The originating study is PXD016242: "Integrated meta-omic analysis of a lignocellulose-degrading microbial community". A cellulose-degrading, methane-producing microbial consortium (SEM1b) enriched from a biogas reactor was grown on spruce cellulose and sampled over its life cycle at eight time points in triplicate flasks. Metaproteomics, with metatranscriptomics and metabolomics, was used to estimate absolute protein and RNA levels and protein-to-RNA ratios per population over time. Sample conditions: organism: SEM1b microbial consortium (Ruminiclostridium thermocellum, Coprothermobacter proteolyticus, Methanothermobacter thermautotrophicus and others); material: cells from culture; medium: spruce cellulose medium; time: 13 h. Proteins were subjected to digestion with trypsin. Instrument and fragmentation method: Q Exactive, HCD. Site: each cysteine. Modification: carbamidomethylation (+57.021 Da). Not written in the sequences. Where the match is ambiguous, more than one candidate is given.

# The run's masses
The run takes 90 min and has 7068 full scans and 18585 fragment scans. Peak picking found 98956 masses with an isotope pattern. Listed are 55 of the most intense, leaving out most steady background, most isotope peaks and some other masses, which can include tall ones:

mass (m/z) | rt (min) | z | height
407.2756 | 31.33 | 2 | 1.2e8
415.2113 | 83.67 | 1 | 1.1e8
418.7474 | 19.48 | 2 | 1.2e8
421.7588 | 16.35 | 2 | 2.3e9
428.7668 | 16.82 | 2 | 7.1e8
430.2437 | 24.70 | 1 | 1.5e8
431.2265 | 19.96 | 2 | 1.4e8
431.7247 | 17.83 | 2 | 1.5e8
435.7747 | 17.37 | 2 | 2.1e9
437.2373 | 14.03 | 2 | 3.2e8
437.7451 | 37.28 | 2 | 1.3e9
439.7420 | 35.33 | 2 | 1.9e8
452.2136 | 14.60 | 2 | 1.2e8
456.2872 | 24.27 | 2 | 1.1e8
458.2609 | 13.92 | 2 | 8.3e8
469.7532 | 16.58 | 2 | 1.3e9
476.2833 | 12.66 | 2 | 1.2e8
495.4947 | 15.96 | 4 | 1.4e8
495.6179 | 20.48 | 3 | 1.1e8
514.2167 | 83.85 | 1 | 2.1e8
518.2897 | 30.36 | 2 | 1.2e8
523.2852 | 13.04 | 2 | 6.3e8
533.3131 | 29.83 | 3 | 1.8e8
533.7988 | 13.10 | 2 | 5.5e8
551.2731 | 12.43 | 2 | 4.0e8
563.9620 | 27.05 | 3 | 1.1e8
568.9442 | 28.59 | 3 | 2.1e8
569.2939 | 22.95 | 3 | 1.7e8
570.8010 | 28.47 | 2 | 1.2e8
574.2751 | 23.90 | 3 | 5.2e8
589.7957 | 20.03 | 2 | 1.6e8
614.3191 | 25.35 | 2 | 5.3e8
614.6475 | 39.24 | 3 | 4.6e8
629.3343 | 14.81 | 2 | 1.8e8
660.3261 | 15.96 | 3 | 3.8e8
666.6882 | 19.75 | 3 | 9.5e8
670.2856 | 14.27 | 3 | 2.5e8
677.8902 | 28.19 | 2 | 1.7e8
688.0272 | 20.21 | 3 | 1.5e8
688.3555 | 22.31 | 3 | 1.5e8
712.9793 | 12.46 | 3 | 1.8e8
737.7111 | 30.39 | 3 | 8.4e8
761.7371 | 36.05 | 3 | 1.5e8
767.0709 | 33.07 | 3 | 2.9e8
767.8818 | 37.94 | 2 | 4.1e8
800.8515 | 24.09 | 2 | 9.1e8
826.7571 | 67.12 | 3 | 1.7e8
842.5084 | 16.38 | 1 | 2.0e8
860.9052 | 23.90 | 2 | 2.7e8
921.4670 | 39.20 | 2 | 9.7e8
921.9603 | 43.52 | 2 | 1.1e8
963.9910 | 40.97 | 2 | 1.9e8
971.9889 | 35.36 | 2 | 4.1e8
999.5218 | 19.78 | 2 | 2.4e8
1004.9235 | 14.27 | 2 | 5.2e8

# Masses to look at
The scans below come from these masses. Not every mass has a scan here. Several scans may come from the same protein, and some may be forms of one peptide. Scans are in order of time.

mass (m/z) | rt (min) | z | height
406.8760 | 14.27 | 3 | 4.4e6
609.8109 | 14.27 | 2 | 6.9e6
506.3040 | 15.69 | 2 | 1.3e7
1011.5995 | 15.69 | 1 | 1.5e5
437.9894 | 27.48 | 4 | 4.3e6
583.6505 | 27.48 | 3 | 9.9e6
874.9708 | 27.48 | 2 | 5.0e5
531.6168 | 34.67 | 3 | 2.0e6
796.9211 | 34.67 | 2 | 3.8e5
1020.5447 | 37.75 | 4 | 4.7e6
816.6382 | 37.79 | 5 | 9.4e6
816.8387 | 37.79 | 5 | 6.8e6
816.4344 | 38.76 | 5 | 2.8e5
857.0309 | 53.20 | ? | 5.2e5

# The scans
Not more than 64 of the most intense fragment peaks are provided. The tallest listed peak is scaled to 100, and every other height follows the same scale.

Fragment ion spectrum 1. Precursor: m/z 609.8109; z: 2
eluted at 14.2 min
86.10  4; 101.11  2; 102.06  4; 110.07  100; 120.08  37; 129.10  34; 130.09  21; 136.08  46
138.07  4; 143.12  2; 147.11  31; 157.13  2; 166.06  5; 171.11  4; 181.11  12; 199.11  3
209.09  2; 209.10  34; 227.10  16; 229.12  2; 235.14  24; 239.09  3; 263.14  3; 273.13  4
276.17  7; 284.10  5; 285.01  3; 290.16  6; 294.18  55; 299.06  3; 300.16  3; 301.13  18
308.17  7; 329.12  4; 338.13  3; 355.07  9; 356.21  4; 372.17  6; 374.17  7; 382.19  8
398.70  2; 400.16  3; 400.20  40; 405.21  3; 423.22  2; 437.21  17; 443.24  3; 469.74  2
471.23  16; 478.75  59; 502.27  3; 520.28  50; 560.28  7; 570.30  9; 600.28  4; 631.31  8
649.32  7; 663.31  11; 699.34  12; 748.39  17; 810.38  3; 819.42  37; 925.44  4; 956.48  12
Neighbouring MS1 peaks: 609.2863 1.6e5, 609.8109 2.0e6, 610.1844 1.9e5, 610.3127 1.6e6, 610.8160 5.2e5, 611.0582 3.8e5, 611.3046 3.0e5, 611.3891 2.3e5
First choice: VYHAVEPEFK, confident, 99%
Source protein: Glycine reductase complex selenoprotein A (SAMN05660923_01935, A0A1H2ZZF4, Tepidimicrobium xylanilyticum)
Ions assigned: immonium H 110.07, y(8)^2 478.75, y(2) 294.18, y(4) 520.28, immonium Y 136.08, b(3) 400.20, immonium F 120.08, y(7) 819.42, HA internal 209.10, y(1)-H2O 129.10, y(1) 147.11, a(2) 235.14, y(1)-NH3 130.09, YH internal 301.13, HAVE internal 437.21, y(6) 748.39, b(4) 471.23, EP internal 227.10, b(6) 699.34, HA-CO internal 181.11, y(8) 956.48, b(5) 570.30, y(5)-H2O 631.31, b(3)-H2O 382.19, y(5) 649.32, PEF internal 374.17, HAV internal 308.17, y(2)-H2O 276.17, y(9)^2 560.28, YHA internal 372.17, YH-CO internal 273.13, b(8) 925.44, AV internal 171.11, immonium E 102.06, y(3)-H2O 405.21, a(4) 443.24, EP-CO internal 199.11, y(4)-H2O 502.27, AVE internal 300.16, b(2) 263.14, immonium K 101.11, AV-CO internal 143.12, b(7)^2 398.70, y(8)-H2O^2 469.74, y(3) 423.22, VE internal 229.12, EP-H2O internal 209.09

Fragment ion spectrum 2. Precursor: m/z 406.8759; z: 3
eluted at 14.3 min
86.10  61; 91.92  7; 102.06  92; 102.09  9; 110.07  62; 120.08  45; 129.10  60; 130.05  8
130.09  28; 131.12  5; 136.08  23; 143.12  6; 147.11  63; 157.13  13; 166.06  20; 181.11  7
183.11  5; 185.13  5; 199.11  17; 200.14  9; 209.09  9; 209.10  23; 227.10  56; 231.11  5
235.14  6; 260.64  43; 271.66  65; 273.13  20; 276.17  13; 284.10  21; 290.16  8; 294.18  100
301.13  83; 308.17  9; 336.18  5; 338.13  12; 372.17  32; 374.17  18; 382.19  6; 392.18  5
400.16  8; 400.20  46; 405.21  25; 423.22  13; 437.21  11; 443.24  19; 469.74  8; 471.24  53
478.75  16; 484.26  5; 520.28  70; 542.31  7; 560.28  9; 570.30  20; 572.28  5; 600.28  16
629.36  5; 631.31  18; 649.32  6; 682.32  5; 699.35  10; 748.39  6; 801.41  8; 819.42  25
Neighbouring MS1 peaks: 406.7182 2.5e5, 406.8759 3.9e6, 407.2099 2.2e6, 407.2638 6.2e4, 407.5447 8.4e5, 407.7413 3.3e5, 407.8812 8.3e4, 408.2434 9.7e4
The same neutral mass as scan 1, in a different charge state and at about the same time. Shared peaks include scan 1's y(2), y(3), y(4), y(5), y(6), y(7), y(8)^2 and y(9)^2.
First choice: VYHAVEPEFK, confident, 99%
Source protein: Glycine reductase complex selenoprotein A (SAMN05660923_01935, A0A1H2ZZF4, Tepidimicrobium xylanilyticum)
Ions assigned: y(2) 294.18, immonium E 102.06, YH internal 301.13, y(4) 520.28, y(1) 147.11, immonium H 110.07, y(1)-H2O 129.10, EP internal 227.10, b(4) 471.24, b(3) 400.20, immonium F 120.08, y(4)^2 260.64, YHA internal 372.17, y(1)-NH3 130.09, y(3)-H2O 405.21, y(7) 819.42, HA internal 209.10, immonium Y 136.08, b(5) 570.30, YH-CO internal 273.13, a(4) 443.24, PEF internal 374.17, y(5)-H2O 631.31, EP-CO internal 199.11, y(8)^2 478.75, y(2)-H2O 276.17, y(3) 423.22, HAVE internal 437.21, b(6) 699.35, EP-H2O internal 209.09, HAV internal 308.17, y(9)^2 560.28, y(7)-H2O 801.41, y(8)-H2O^2 469.74, HA-CO internal 181.11, a(5) 542.31, y(6) 748.39, y(5) 649.32, b(3)-H2O 382.19, a(2) 235.14

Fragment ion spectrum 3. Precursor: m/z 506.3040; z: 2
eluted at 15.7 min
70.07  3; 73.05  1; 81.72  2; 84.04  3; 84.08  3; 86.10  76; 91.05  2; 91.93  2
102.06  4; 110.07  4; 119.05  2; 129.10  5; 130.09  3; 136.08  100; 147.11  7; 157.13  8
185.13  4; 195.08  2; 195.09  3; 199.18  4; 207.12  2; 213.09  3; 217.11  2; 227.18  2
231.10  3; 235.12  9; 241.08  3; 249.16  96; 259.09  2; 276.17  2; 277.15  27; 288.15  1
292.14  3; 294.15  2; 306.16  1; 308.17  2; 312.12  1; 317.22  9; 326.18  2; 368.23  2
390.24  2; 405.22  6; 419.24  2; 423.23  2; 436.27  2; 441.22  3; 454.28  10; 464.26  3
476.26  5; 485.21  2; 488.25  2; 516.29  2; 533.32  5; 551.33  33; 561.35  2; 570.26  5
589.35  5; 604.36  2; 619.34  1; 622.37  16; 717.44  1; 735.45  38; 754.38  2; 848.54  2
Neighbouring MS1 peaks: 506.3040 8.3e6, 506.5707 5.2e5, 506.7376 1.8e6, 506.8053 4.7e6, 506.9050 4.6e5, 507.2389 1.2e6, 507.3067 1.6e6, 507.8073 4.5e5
First choice: YIIAPHGLK, confident, 99%
Source protein: Large ribosomal subunit protein uL2 (rplB, A3DJH5, Acetivibrio thermocellus)
Ions assigned: immonium Y 136.08, a(2) 249.16, immonium L/I 86.10, y(7) 735.45, y(5) 551.33, b(2) 277.15, y(6) 622.37, y(4) 454.28, y(3) 317.22, PH internal 235.12, IA-CO internal 157.13, y(1) 147.11, PHGL internal 405.22, y(1)-H2O 129.10, immonium H 110.07, IA internal 185.13, II-CO internal 199.18, PHG internal 292.14, immonium P 70.07, HG internal 195.09, immonium K-NH3 84.08, y(1)-NH3 130.09, b(3) 390.24, IAPH internal 419.24, HGL internal 308.17, y(8) 848.54, II internal 227.18, y(5)^2 276.17, y(7)^2 368.23, PH-CO internal 207.12, y(4)-H2O 436.27, APH internal 306.16

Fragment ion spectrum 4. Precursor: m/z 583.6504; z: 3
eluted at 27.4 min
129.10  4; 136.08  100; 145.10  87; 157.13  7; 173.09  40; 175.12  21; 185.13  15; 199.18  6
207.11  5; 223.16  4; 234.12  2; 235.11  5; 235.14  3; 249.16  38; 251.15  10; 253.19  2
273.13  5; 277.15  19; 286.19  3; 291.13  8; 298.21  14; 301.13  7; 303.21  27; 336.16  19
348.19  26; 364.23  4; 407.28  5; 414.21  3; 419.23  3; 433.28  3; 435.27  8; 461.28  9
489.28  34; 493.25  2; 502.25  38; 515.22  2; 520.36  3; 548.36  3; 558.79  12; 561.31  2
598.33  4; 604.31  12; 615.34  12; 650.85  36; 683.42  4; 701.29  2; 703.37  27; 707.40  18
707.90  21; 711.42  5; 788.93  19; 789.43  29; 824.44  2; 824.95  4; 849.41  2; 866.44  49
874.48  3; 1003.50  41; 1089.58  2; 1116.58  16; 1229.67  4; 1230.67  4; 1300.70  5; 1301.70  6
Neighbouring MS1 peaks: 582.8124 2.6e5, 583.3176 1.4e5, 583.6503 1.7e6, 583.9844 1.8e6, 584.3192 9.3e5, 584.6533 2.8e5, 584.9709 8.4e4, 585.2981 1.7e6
First choice: TAYIALLHYVDGEKR, confident, 99%
Source protein: Large ribosomal subunit protein uL2 (rplB, A3DJH5, Acetivibrio thermocellus)
Ions assigned: immonium Y 136.08, a(2) 145.10, y(7) 866.44, y(8) 1003.50, b(2) 173.09, y(8)^2 502.25, YI-CO internal 249.16, y(11)^2 650.85, y(4) 489.28, y(13)^2 iso1 789.43, y(2) 303.21, y(6) 703.37, AYI internal 348.19, y(12)^2 iso1 707.90, y(1) 175.12, y(13)^2 788.93, YI internal 277.15, b(3) 336.16, y(12)^2 707.40, y(9) 1116.58, IA internal 185.13, IAL internal 298.21, y(5) 604.31, y(10)^2 615.34, y(9)^2 558.79, LH internal 251.15, YIAL internal 461.28, ALLH internal 435.27, IA-CO internal 157.13, HY internal 301.13, y(11) iso1 1301.70, y(11) 1300.70, AY internal 235.11, HY-CO internal 273.13, AY-CO internal 207.11, LH-CO internal 223.16, LLH internal 364.23, y(14)^2 iso1 824.95, y(10) iso1 1230.67, y(10) 1229.67, AYIA internal 419.23, LHY internal 414.21, y(2)-NH3 286.19, HYVD internal 515.22, y(14)^2 824.44, y(8)-H2O^2 493.25, y(7)-NH3 849.41

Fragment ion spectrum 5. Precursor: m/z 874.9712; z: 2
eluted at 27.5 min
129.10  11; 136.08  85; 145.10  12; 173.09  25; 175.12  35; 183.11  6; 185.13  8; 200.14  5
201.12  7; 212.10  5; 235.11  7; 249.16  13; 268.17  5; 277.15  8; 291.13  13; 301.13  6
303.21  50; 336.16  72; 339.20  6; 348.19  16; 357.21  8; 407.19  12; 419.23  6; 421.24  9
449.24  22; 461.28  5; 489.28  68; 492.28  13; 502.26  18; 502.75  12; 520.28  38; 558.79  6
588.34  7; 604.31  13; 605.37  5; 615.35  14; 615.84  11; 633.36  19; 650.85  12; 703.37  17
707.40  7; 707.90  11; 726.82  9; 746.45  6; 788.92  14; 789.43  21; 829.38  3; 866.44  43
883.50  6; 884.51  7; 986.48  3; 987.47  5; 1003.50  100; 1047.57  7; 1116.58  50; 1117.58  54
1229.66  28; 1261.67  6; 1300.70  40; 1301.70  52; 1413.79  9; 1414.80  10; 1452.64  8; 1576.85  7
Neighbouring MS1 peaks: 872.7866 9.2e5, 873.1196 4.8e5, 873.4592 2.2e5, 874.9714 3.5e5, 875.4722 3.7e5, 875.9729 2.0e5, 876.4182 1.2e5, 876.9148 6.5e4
Same neutral mass as scan 4, at another charge and at about the same time. Recurring here: scan 4's y(8), y(9), y(9)^2, y(10), y(11), y(11)^2, y(12)^2 and y(13)^2.
First choice: TAYIALLHYVDGEKR, confident, 99%
Source protein: Large ribosomal subunit protein uL2 (rplB, A3DJH5, Acetivibrio thermocellus)
Ions assigned: y(8) 1003.50, immonium Y 136.08, b(3) 336.16, y(4) 489.28, y(9) iso1 1117.58, y(11) iso1 1301.70, y(9) 1116.58, y(2) 303.21, y(7) 866.44, y(11) 1300.70, b(5) 520.28, y(1) 175.12, y(10) 1229.66, b(2) 173.09, b(4) 449.24, y(13)^2 iso1 789.43, b(6) 633.36, b(5)-H2O 502.26, y(6) 703.37, AYI internal 348.19, b(6)-H2O 615.35, y(13)^2 788.92, YI-CO internal 249.16, a(5) 492.28, y(5) 604.31, a(2) 145.10, y(11)^2 650.85, y(12)^2 iso1 707.90, y(12) iso1 1414.80, y(12) 1413.79, a(4) 421.24, YI internal 277.15, IA internal 185.13, y(12)^2 707.40, y(13) 1576.85, AY internal 235.11, HY internal 301.13, y(9)^2 558.79, AYIA internal 419.23, b(8) 883.50, b(7) 746.45, YIAL internal 461.28, a(6) 605.37

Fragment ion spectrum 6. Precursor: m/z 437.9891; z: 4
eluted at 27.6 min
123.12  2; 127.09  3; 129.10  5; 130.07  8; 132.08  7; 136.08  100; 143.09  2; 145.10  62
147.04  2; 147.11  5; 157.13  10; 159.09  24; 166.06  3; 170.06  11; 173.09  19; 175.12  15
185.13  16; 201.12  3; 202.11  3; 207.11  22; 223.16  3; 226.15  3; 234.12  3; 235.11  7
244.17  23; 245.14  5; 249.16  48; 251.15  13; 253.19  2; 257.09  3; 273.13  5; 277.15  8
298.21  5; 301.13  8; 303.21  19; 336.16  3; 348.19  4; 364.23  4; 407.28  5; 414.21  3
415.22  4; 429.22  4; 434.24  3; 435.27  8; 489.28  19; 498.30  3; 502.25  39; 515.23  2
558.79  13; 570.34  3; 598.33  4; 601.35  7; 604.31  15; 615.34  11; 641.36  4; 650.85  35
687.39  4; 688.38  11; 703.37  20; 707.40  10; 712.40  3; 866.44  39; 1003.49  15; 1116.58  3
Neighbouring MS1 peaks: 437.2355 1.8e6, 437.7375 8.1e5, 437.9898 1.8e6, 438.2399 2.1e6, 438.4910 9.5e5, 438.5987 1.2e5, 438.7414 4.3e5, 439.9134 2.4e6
Same neutral mass as scan 5, at another charge and at about the same time. Recurring here: that scan's y(5), y(6), y(7), y(8), y(9), y(9)^2, y(11)^2 and y(12)^2.
First choice: TAYIALLHYVDGEKR, confident, 99%
Source protein: Large ribosomal subunit protein uL2 (rplB, A3DJH5, Acetivibrio thermocellus)
Ions assigned: immonium Y 136.08, a(2) 145.10, YI-CO internal 249.16, y(7) 866.44, y(8)^2 502.25, y(11)^2 650.85, AY-CO internal 207.11, y(6) 703.37, y(2) 303.21, y(4) 489.28, b(2) 173.09, IA internal 185.13, y(1) 175.12, y(5) 604.31, y(8) 1003.49, LH internal 251.15, y(9)^2 558.79, y(10)^2 615.34, IA-CO internal 157.13, y(12)^2 707.40, ALLH internal 435.27, HY internal 301.13, YI internal 277.15, AY internal 235.11, IAL internal 298.21, y(4)^2 245.14, HY-CO internal 273.13, LLH internal 364.23, AYI internal 348.19, LH-CO internal 223.16, LHY internal 414.21, y(9) 1116.58, y(5)^3 202.11, y(11)^3 434.24, b(3) 336.16, HYVD internal 515.23

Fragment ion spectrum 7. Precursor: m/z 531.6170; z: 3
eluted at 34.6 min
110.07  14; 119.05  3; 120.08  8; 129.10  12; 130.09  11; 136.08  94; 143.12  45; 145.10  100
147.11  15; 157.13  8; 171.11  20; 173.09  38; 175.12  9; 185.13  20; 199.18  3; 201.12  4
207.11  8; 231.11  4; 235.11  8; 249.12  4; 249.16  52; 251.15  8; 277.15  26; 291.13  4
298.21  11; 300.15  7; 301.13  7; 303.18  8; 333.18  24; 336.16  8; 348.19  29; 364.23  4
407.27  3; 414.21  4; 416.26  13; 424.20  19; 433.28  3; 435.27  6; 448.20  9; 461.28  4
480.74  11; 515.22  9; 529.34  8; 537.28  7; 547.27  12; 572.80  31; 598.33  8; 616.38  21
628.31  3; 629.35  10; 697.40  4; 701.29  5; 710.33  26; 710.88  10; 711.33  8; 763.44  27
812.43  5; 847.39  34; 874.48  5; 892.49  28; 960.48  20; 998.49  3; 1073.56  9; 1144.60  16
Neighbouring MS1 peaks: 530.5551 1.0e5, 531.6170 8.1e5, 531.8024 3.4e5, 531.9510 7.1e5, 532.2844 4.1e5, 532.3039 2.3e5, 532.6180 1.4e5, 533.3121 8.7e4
Compared with scan 6, this peptide measures about 156.10 Da lighter. Recurring here: scan 6's b(2) and b(3). Moved by the same mass: scan 6's y(2) to 147.11 (y(1) here), y(4) to 333.18 (y(3) here), y(5) to 448.20 (y(4) here), y(6) to 547.27 (y(5) here), y(7) to 710.33 (y(6) here).
First choice: TAYIALLHYVDGEK, confident, 99%
Source protein: Large ribosomal subunit protein uL2 (rplB, A3DJH5, Acetivibrio thermocellus)
Ions assigned: a(2) 145.10, immonium Y 136.08, YI-CO internal 249.16, b(2) 173.09, y(7) 847.39, y(10)^2 572.80, AYI internal 348.19, y(6) 710.33, YI internal 277.15, y(3) 333.18, IA internal 185.13, y(8) 960.48, y(7)^2 424.20, y(10) 1144.60, y(1) 147.11, immonium H 110.07, y(1)-H2O 129.10, y(5) 547.27, IAL internal 298.21, y(1)-NH3 130.09, y(8)^2 480.74, y(11)^2 629.35, y(12)^2 710.88, y(9) 1073.56, y(4) 448.20, HYVD internal 515.22, AY internal 235.11, IA-CO internal 157.13, AY-CO internal 207.11, LH internal 251.15, b(3) 336.16, y(9)^2 537.28, HY internal 301.13, ALLH internal 435.27, YIAL internal 461.28, LHY internal 414.21, LLH internal 364.23

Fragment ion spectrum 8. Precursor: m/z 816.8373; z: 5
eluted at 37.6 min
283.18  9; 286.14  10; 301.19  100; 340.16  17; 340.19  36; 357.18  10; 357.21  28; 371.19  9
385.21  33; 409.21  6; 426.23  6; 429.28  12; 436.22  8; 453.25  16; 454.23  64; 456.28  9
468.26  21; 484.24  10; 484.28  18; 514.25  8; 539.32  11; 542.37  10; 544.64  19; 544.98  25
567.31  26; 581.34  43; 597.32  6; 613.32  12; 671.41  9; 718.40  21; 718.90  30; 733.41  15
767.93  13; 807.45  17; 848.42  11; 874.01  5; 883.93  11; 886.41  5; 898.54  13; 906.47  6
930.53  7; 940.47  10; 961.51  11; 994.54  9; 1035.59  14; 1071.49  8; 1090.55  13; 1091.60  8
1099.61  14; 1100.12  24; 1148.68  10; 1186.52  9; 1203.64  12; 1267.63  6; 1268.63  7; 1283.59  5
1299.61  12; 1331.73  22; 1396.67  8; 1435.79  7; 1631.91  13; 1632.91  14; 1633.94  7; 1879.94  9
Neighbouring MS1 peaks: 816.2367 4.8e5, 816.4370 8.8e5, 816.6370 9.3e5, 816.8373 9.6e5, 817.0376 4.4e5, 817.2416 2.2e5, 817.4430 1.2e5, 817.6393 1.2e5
First choice: VGDIVESGENADIKPGNALPLENIPVGTEIHNIELKPGK isolated at M+3, confident, 98%
Source protein: Large ribosomal subunit protein uL2 (rplB, A3DJH5, Acetivibrio thermocellus)
Ions assigned: y(3) 301.19, PLEN internal 454.23, PLE internal 340.19, b(4) 385.21, y(13)^2 iso1 718.90, a(4) 357.21, PLENI internal 567.31, y(15)^3 iso1 544.98, y(20)^2 iso1 1100.12, y(13)^2 718.40, y(15)^3 544.64, b(5) 484.28, y(15)-H2O^2 807.45, PGNA internal 340.16, PGNAL internal 453.25, y(20)^3 733.41, y(15) iso1 1632.91, y(9) 1035.59, y(20)^2 1099.61, y(15) 1631.91, y(14)^2 767.93, y(8) 898.54, b(13) 1299.61, y(4) 429.28, b(6) 613.32, b(18)^2 883.93, b(17)^2 848.42, GDI internal 286.14, PVGTE internal 484.24, LEN internal 357.18, b(19)^2 940.47, y(10) 1148.68, y(5) 542.37, b(19) 1879.94, b(12) 1186.52, y(3)-H2O 283.18, y(6) 671.41, a(5) 456.28, y(18)^2 994.54, b(11) 1071.49, y(13) 1435.79, PVGTEI internal 597.32, b(9) 886.41

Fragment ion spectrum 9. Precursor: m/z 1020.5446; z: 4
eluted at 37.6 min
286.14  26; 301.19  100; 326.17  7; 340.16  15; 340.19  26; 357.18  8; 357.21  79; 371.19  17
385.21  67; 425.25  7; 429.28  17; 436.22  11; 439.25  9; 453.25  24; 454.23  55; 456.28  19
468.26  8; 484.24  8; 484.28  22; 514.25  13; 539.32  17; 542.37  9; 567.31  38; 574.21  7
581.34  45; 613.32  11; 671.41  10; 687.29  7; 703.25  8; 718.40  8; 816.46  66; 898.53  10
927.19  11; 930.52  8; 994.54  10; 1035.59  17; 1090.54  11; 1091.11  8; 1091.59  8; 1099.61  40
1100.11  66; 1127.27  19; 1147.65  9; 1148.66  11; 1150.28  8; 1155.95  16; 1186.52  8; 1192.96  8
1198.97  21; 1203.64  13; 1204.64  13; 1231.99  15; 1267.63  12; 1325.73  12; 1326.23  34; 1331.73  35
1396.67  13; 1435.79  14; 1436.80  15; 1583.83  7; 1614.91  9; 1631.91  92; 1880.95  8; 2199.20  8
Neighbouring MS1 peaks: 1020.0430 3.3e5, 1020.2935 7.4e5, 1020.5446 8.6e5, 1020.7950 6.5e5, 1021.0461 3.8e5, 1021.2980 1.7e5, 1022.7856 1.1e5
First choice: VGDIVESGENADIKPGNALPLENIPVGTEIHNIELKPGK isolated at M+2, tentative, 60%; alternatively VGDIVESGENADIKPGN[+0.9840]ALPLENIPVGTEIHNIELKPGK isolated at M+1, doubtful, 20%; alternatively VGDIVESGENADIKPGNALPLEN[+0.9840]IPVGTEIHNIELKPGK isolated at M+1, doubtful, 5%
The extra dalton could be deamidation or an isotope peak.
Source protein: Large ribosomal subunit protein uL2 (rplB, A3DJH5, Acetivibrio thermocellus)
Ions assigned for the leading candidate: y(3) 301.19, y(15) 1631.91, a(4) 357.21, b(4) 385.21, y(20)^2 iso1 1100.11, y(15)^2 816.46, PLEN internal 454.23, y(20)^2 1099.61, PLENI internal 567.31, y(25)^2 iso1 1326.23, GDI internal 286.14, PLE internal 340.19, PGNAL internal 453.25, b(5) 484.28, a(5) 456.28, y(4) 429.28, y(9) 1035.59, y(13) iso1 1436.80, PGNA internal 340.16, y(13) 1435.79, y(25)^2 1325.73, b(6) 613.32, y(8) 898.53, y(18)^2 994.54, y(6) 671.41, y(21)-NH3^2 1147.65, y(5) 542.37, b(12) 1186.52, PVGTE internal 484.24, y(13)^2 718.40

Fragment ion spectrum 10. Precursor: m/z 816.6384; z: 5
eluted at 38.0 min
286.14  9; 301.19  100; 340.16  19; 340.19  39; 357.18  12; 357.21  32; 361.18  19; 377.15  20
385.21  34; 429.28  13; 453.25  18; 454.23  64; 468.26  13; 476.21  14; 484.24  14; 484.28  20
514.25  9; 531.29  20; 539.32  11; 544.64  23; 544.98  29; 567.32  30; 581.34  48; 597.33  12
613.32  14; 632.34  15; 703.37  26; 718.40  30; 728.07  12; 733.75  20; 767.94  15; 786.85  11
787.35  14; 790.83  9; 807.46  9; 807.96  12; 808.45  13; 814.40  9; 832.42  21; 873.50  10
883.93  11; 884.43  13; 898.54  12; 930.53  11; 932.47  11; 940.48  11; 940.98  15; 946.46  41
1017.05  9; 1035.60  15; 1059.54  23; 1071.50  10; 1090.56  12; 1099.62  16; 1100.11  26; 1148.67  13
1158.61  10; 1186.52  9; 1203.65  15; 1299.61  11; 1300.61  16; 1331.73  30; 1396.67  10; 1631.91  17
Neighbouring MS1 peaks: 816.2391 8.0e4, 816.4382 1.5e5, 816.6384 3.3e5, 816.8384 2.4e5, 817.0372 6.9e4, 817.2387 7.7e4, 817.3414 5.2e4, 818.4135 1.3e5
First choice: VGDIVESGENADIKPGNALPLENIPVGTEIHNIELKPGK isolated at M+2, leaning, 80%; alternatively VGDIVESGENADIKPGNALPLEN[+0.9840]IPVGTEIHNIELKPGK isolated at M+1, doubtful, 10%
The extra dalton could be deamidation or an isotope peak.
Source protein: Large ribosomal subunit protein uL2 (rplB, A3DJH5, Acetivibrio thermocellus)
Ions assigned for the leading candidate: y(3) 301.19, PLEN internal 454.23, PLE internal 340.19, b(4) 385.21, a(4) 357.21, PLENI internal 567.32, y(13)^2 718.40, y(15)^3 iso1 544.98, y(20)^2 iso1 1100.11, y(15)^3 544.64, b(5) 484.28, PGNA internal 340.16, PGNAL internal 453.25, y(15) 1631.91, b(13) iso1 1300.61, y(20)^2 1099.62, y(14)^2 767.94, y(9) 1035.60, b(19)^2 iso1 940.98, PVGTE internal 484.24, b(6) 613.32, b(18)^2 iso1 884.43, y(4) 429.28, y(15)-H2O^2 iso2 808.45, y(10) 1148.67, PVGTEI internal 597.33, LEN internal 357.18, y(8) 898.54, y(15)-H2O^2 iso1 807.96, b(13) 1299.61, b(18)^2 883.93, b(19)^2 940.48, b(11) 1071.50, GDI internal 286.14, b(12) 1186.52, y(15)-H2O^2 807.46

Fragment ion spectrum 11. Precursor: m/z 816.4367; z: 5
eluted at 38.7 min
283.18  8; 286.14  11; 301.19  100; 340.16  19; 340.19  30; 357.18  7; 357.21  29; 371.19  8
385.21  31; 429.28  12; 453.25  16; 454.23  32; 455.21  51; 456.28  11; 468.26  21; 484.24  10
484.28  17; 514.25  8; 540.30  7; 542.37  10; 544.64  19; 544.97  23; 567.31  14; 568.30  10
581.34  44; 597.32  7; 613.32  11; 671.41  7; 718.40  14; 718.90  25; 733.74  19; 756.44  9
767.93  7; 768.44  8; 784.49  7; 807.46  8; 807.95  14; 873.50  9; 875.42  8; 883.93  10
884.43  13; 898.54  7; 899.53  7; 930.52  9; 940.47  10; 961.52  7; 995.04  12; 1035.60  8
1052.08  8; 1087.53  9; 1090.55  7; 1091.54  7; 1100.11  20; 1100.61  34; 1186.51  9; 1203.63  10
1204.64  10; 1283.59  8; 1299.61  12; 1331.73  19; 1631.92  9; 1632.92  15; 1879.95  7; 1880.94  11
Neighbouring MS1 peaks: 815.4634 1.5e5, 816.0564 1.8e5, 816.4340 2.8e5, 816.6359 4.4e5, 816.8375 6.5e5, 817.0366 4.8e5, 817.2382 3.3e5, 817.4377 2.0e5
First choice: VGDIVESGENADIKPGNALPLEN[+0.9840]IPVGTEIHNIELKPGK, fairly confident, 85%
Source protein: Large ribosomal subunit protein uL2 (rplB, A3DJH5, Acetivibrio thermocellus)
Ions assigned: y(3) 301.19, PLEN[+0.9840] internal 455.21, y(20)^2 iso1 1100.61, b(4) 385.21, PLE internal 340.19, a(4) 357.21, y(15)^3 iso1 544.97, y(20)^2 1100.11, y(20)^3 733.74, y(15)^3 544.64, PGNA internal 340.16, b(5) 484.28, PGNAL internal 453.25, y(15) iso1 1632.92, y(15)-NH3^2 807.95, y(13)^2 718.40, b(18)^2 iso1 884.43, y(4) 429.28, y(18)^2 995.04, b(13) 1299.61, b(19) iso1 1880.94, b(6) 613.32, GDI internal 286.14, a(5) 456.28, PLEN[+0.9840]I internal 568.30, b(19)^2 940.47, y(5) 542.37, PVGTE internal 484.24, b(18)^2 883.93, b(12) 1186.51, y(15) 1631.92, y(17)^2 930.52, y(15)-H2O^2 807.46, y(9) 1035.60, y(14)^2 iso1 768.44, b(18)-NH3^2 875.42, y(3)-H2O 283.18, y(6) 671.41, y(8) iso1 899.53, y(8) 898.54, b(19) 1879.95, PVGTEI internal 597.32, NIE internal 357.18, y(14)^2 767.93, y(7) 784.49

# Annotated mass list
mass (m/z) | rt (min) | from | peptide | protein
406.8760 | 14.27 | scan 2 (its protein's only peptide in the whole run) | VYHAVEPEFK | Glycine reductase complex selenoprotein A (A0A1H2ZZF4) (rests on one peptide)
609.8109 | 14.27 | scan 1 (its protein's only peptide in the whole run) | VYHAVEPEFK | Glycine reductase complex selenoprotein A (A0A1H2ZZF4) (rests on one peptide)
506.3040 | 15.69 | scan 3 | YIIAPHGLK | rplB
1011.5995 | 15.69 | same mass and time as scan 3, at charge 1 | YIIAPHGLK | rplB
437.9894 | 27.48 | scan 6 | TAYIALLHYVDGEKR | rplB
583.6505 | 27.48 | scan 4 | TAYIALLHYVDGEKR | rplB
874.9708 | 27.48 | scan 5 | TAYIALLHYVDGEKR | rplB
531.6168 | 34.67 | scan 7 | TAYIALLHYVDGEK | rplB
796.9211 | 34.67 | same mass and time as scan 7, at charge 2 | TAYIALLHYVDGEK | rplB
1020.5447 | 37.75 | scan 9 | VGDIVESGENADIKPGNALPLENIPVGTEIHNIELKPGK isolated at M+2 (uncertain) | rplB
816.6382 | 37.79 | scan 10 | VGDIVESGENADIKPGNALPLENIPVGTEIHNIELKPGK isolated at M+2 (uncertain) | rplB
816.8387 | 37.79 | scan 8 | VGDIVESGENADIKPGNALPLENIPVGTEIHNIELKPGK isolated at M+3 | rplB
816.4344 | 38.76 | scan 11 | VGDIVESGENADIKPGNALPLEN[+0.9840]IPVGTEIHNIELKPGK | rplB
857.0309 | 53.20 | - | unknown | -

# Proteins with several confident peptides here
- Scans 3, 4, 5, 6, 7, 8, 9, 10 and 11: 4 peptides of Large ribosomal subunit protein uL2 (rplB, A3DJH5, Acetivibrio thermocellus). These scans cover residues 88-150 of its 275 residues.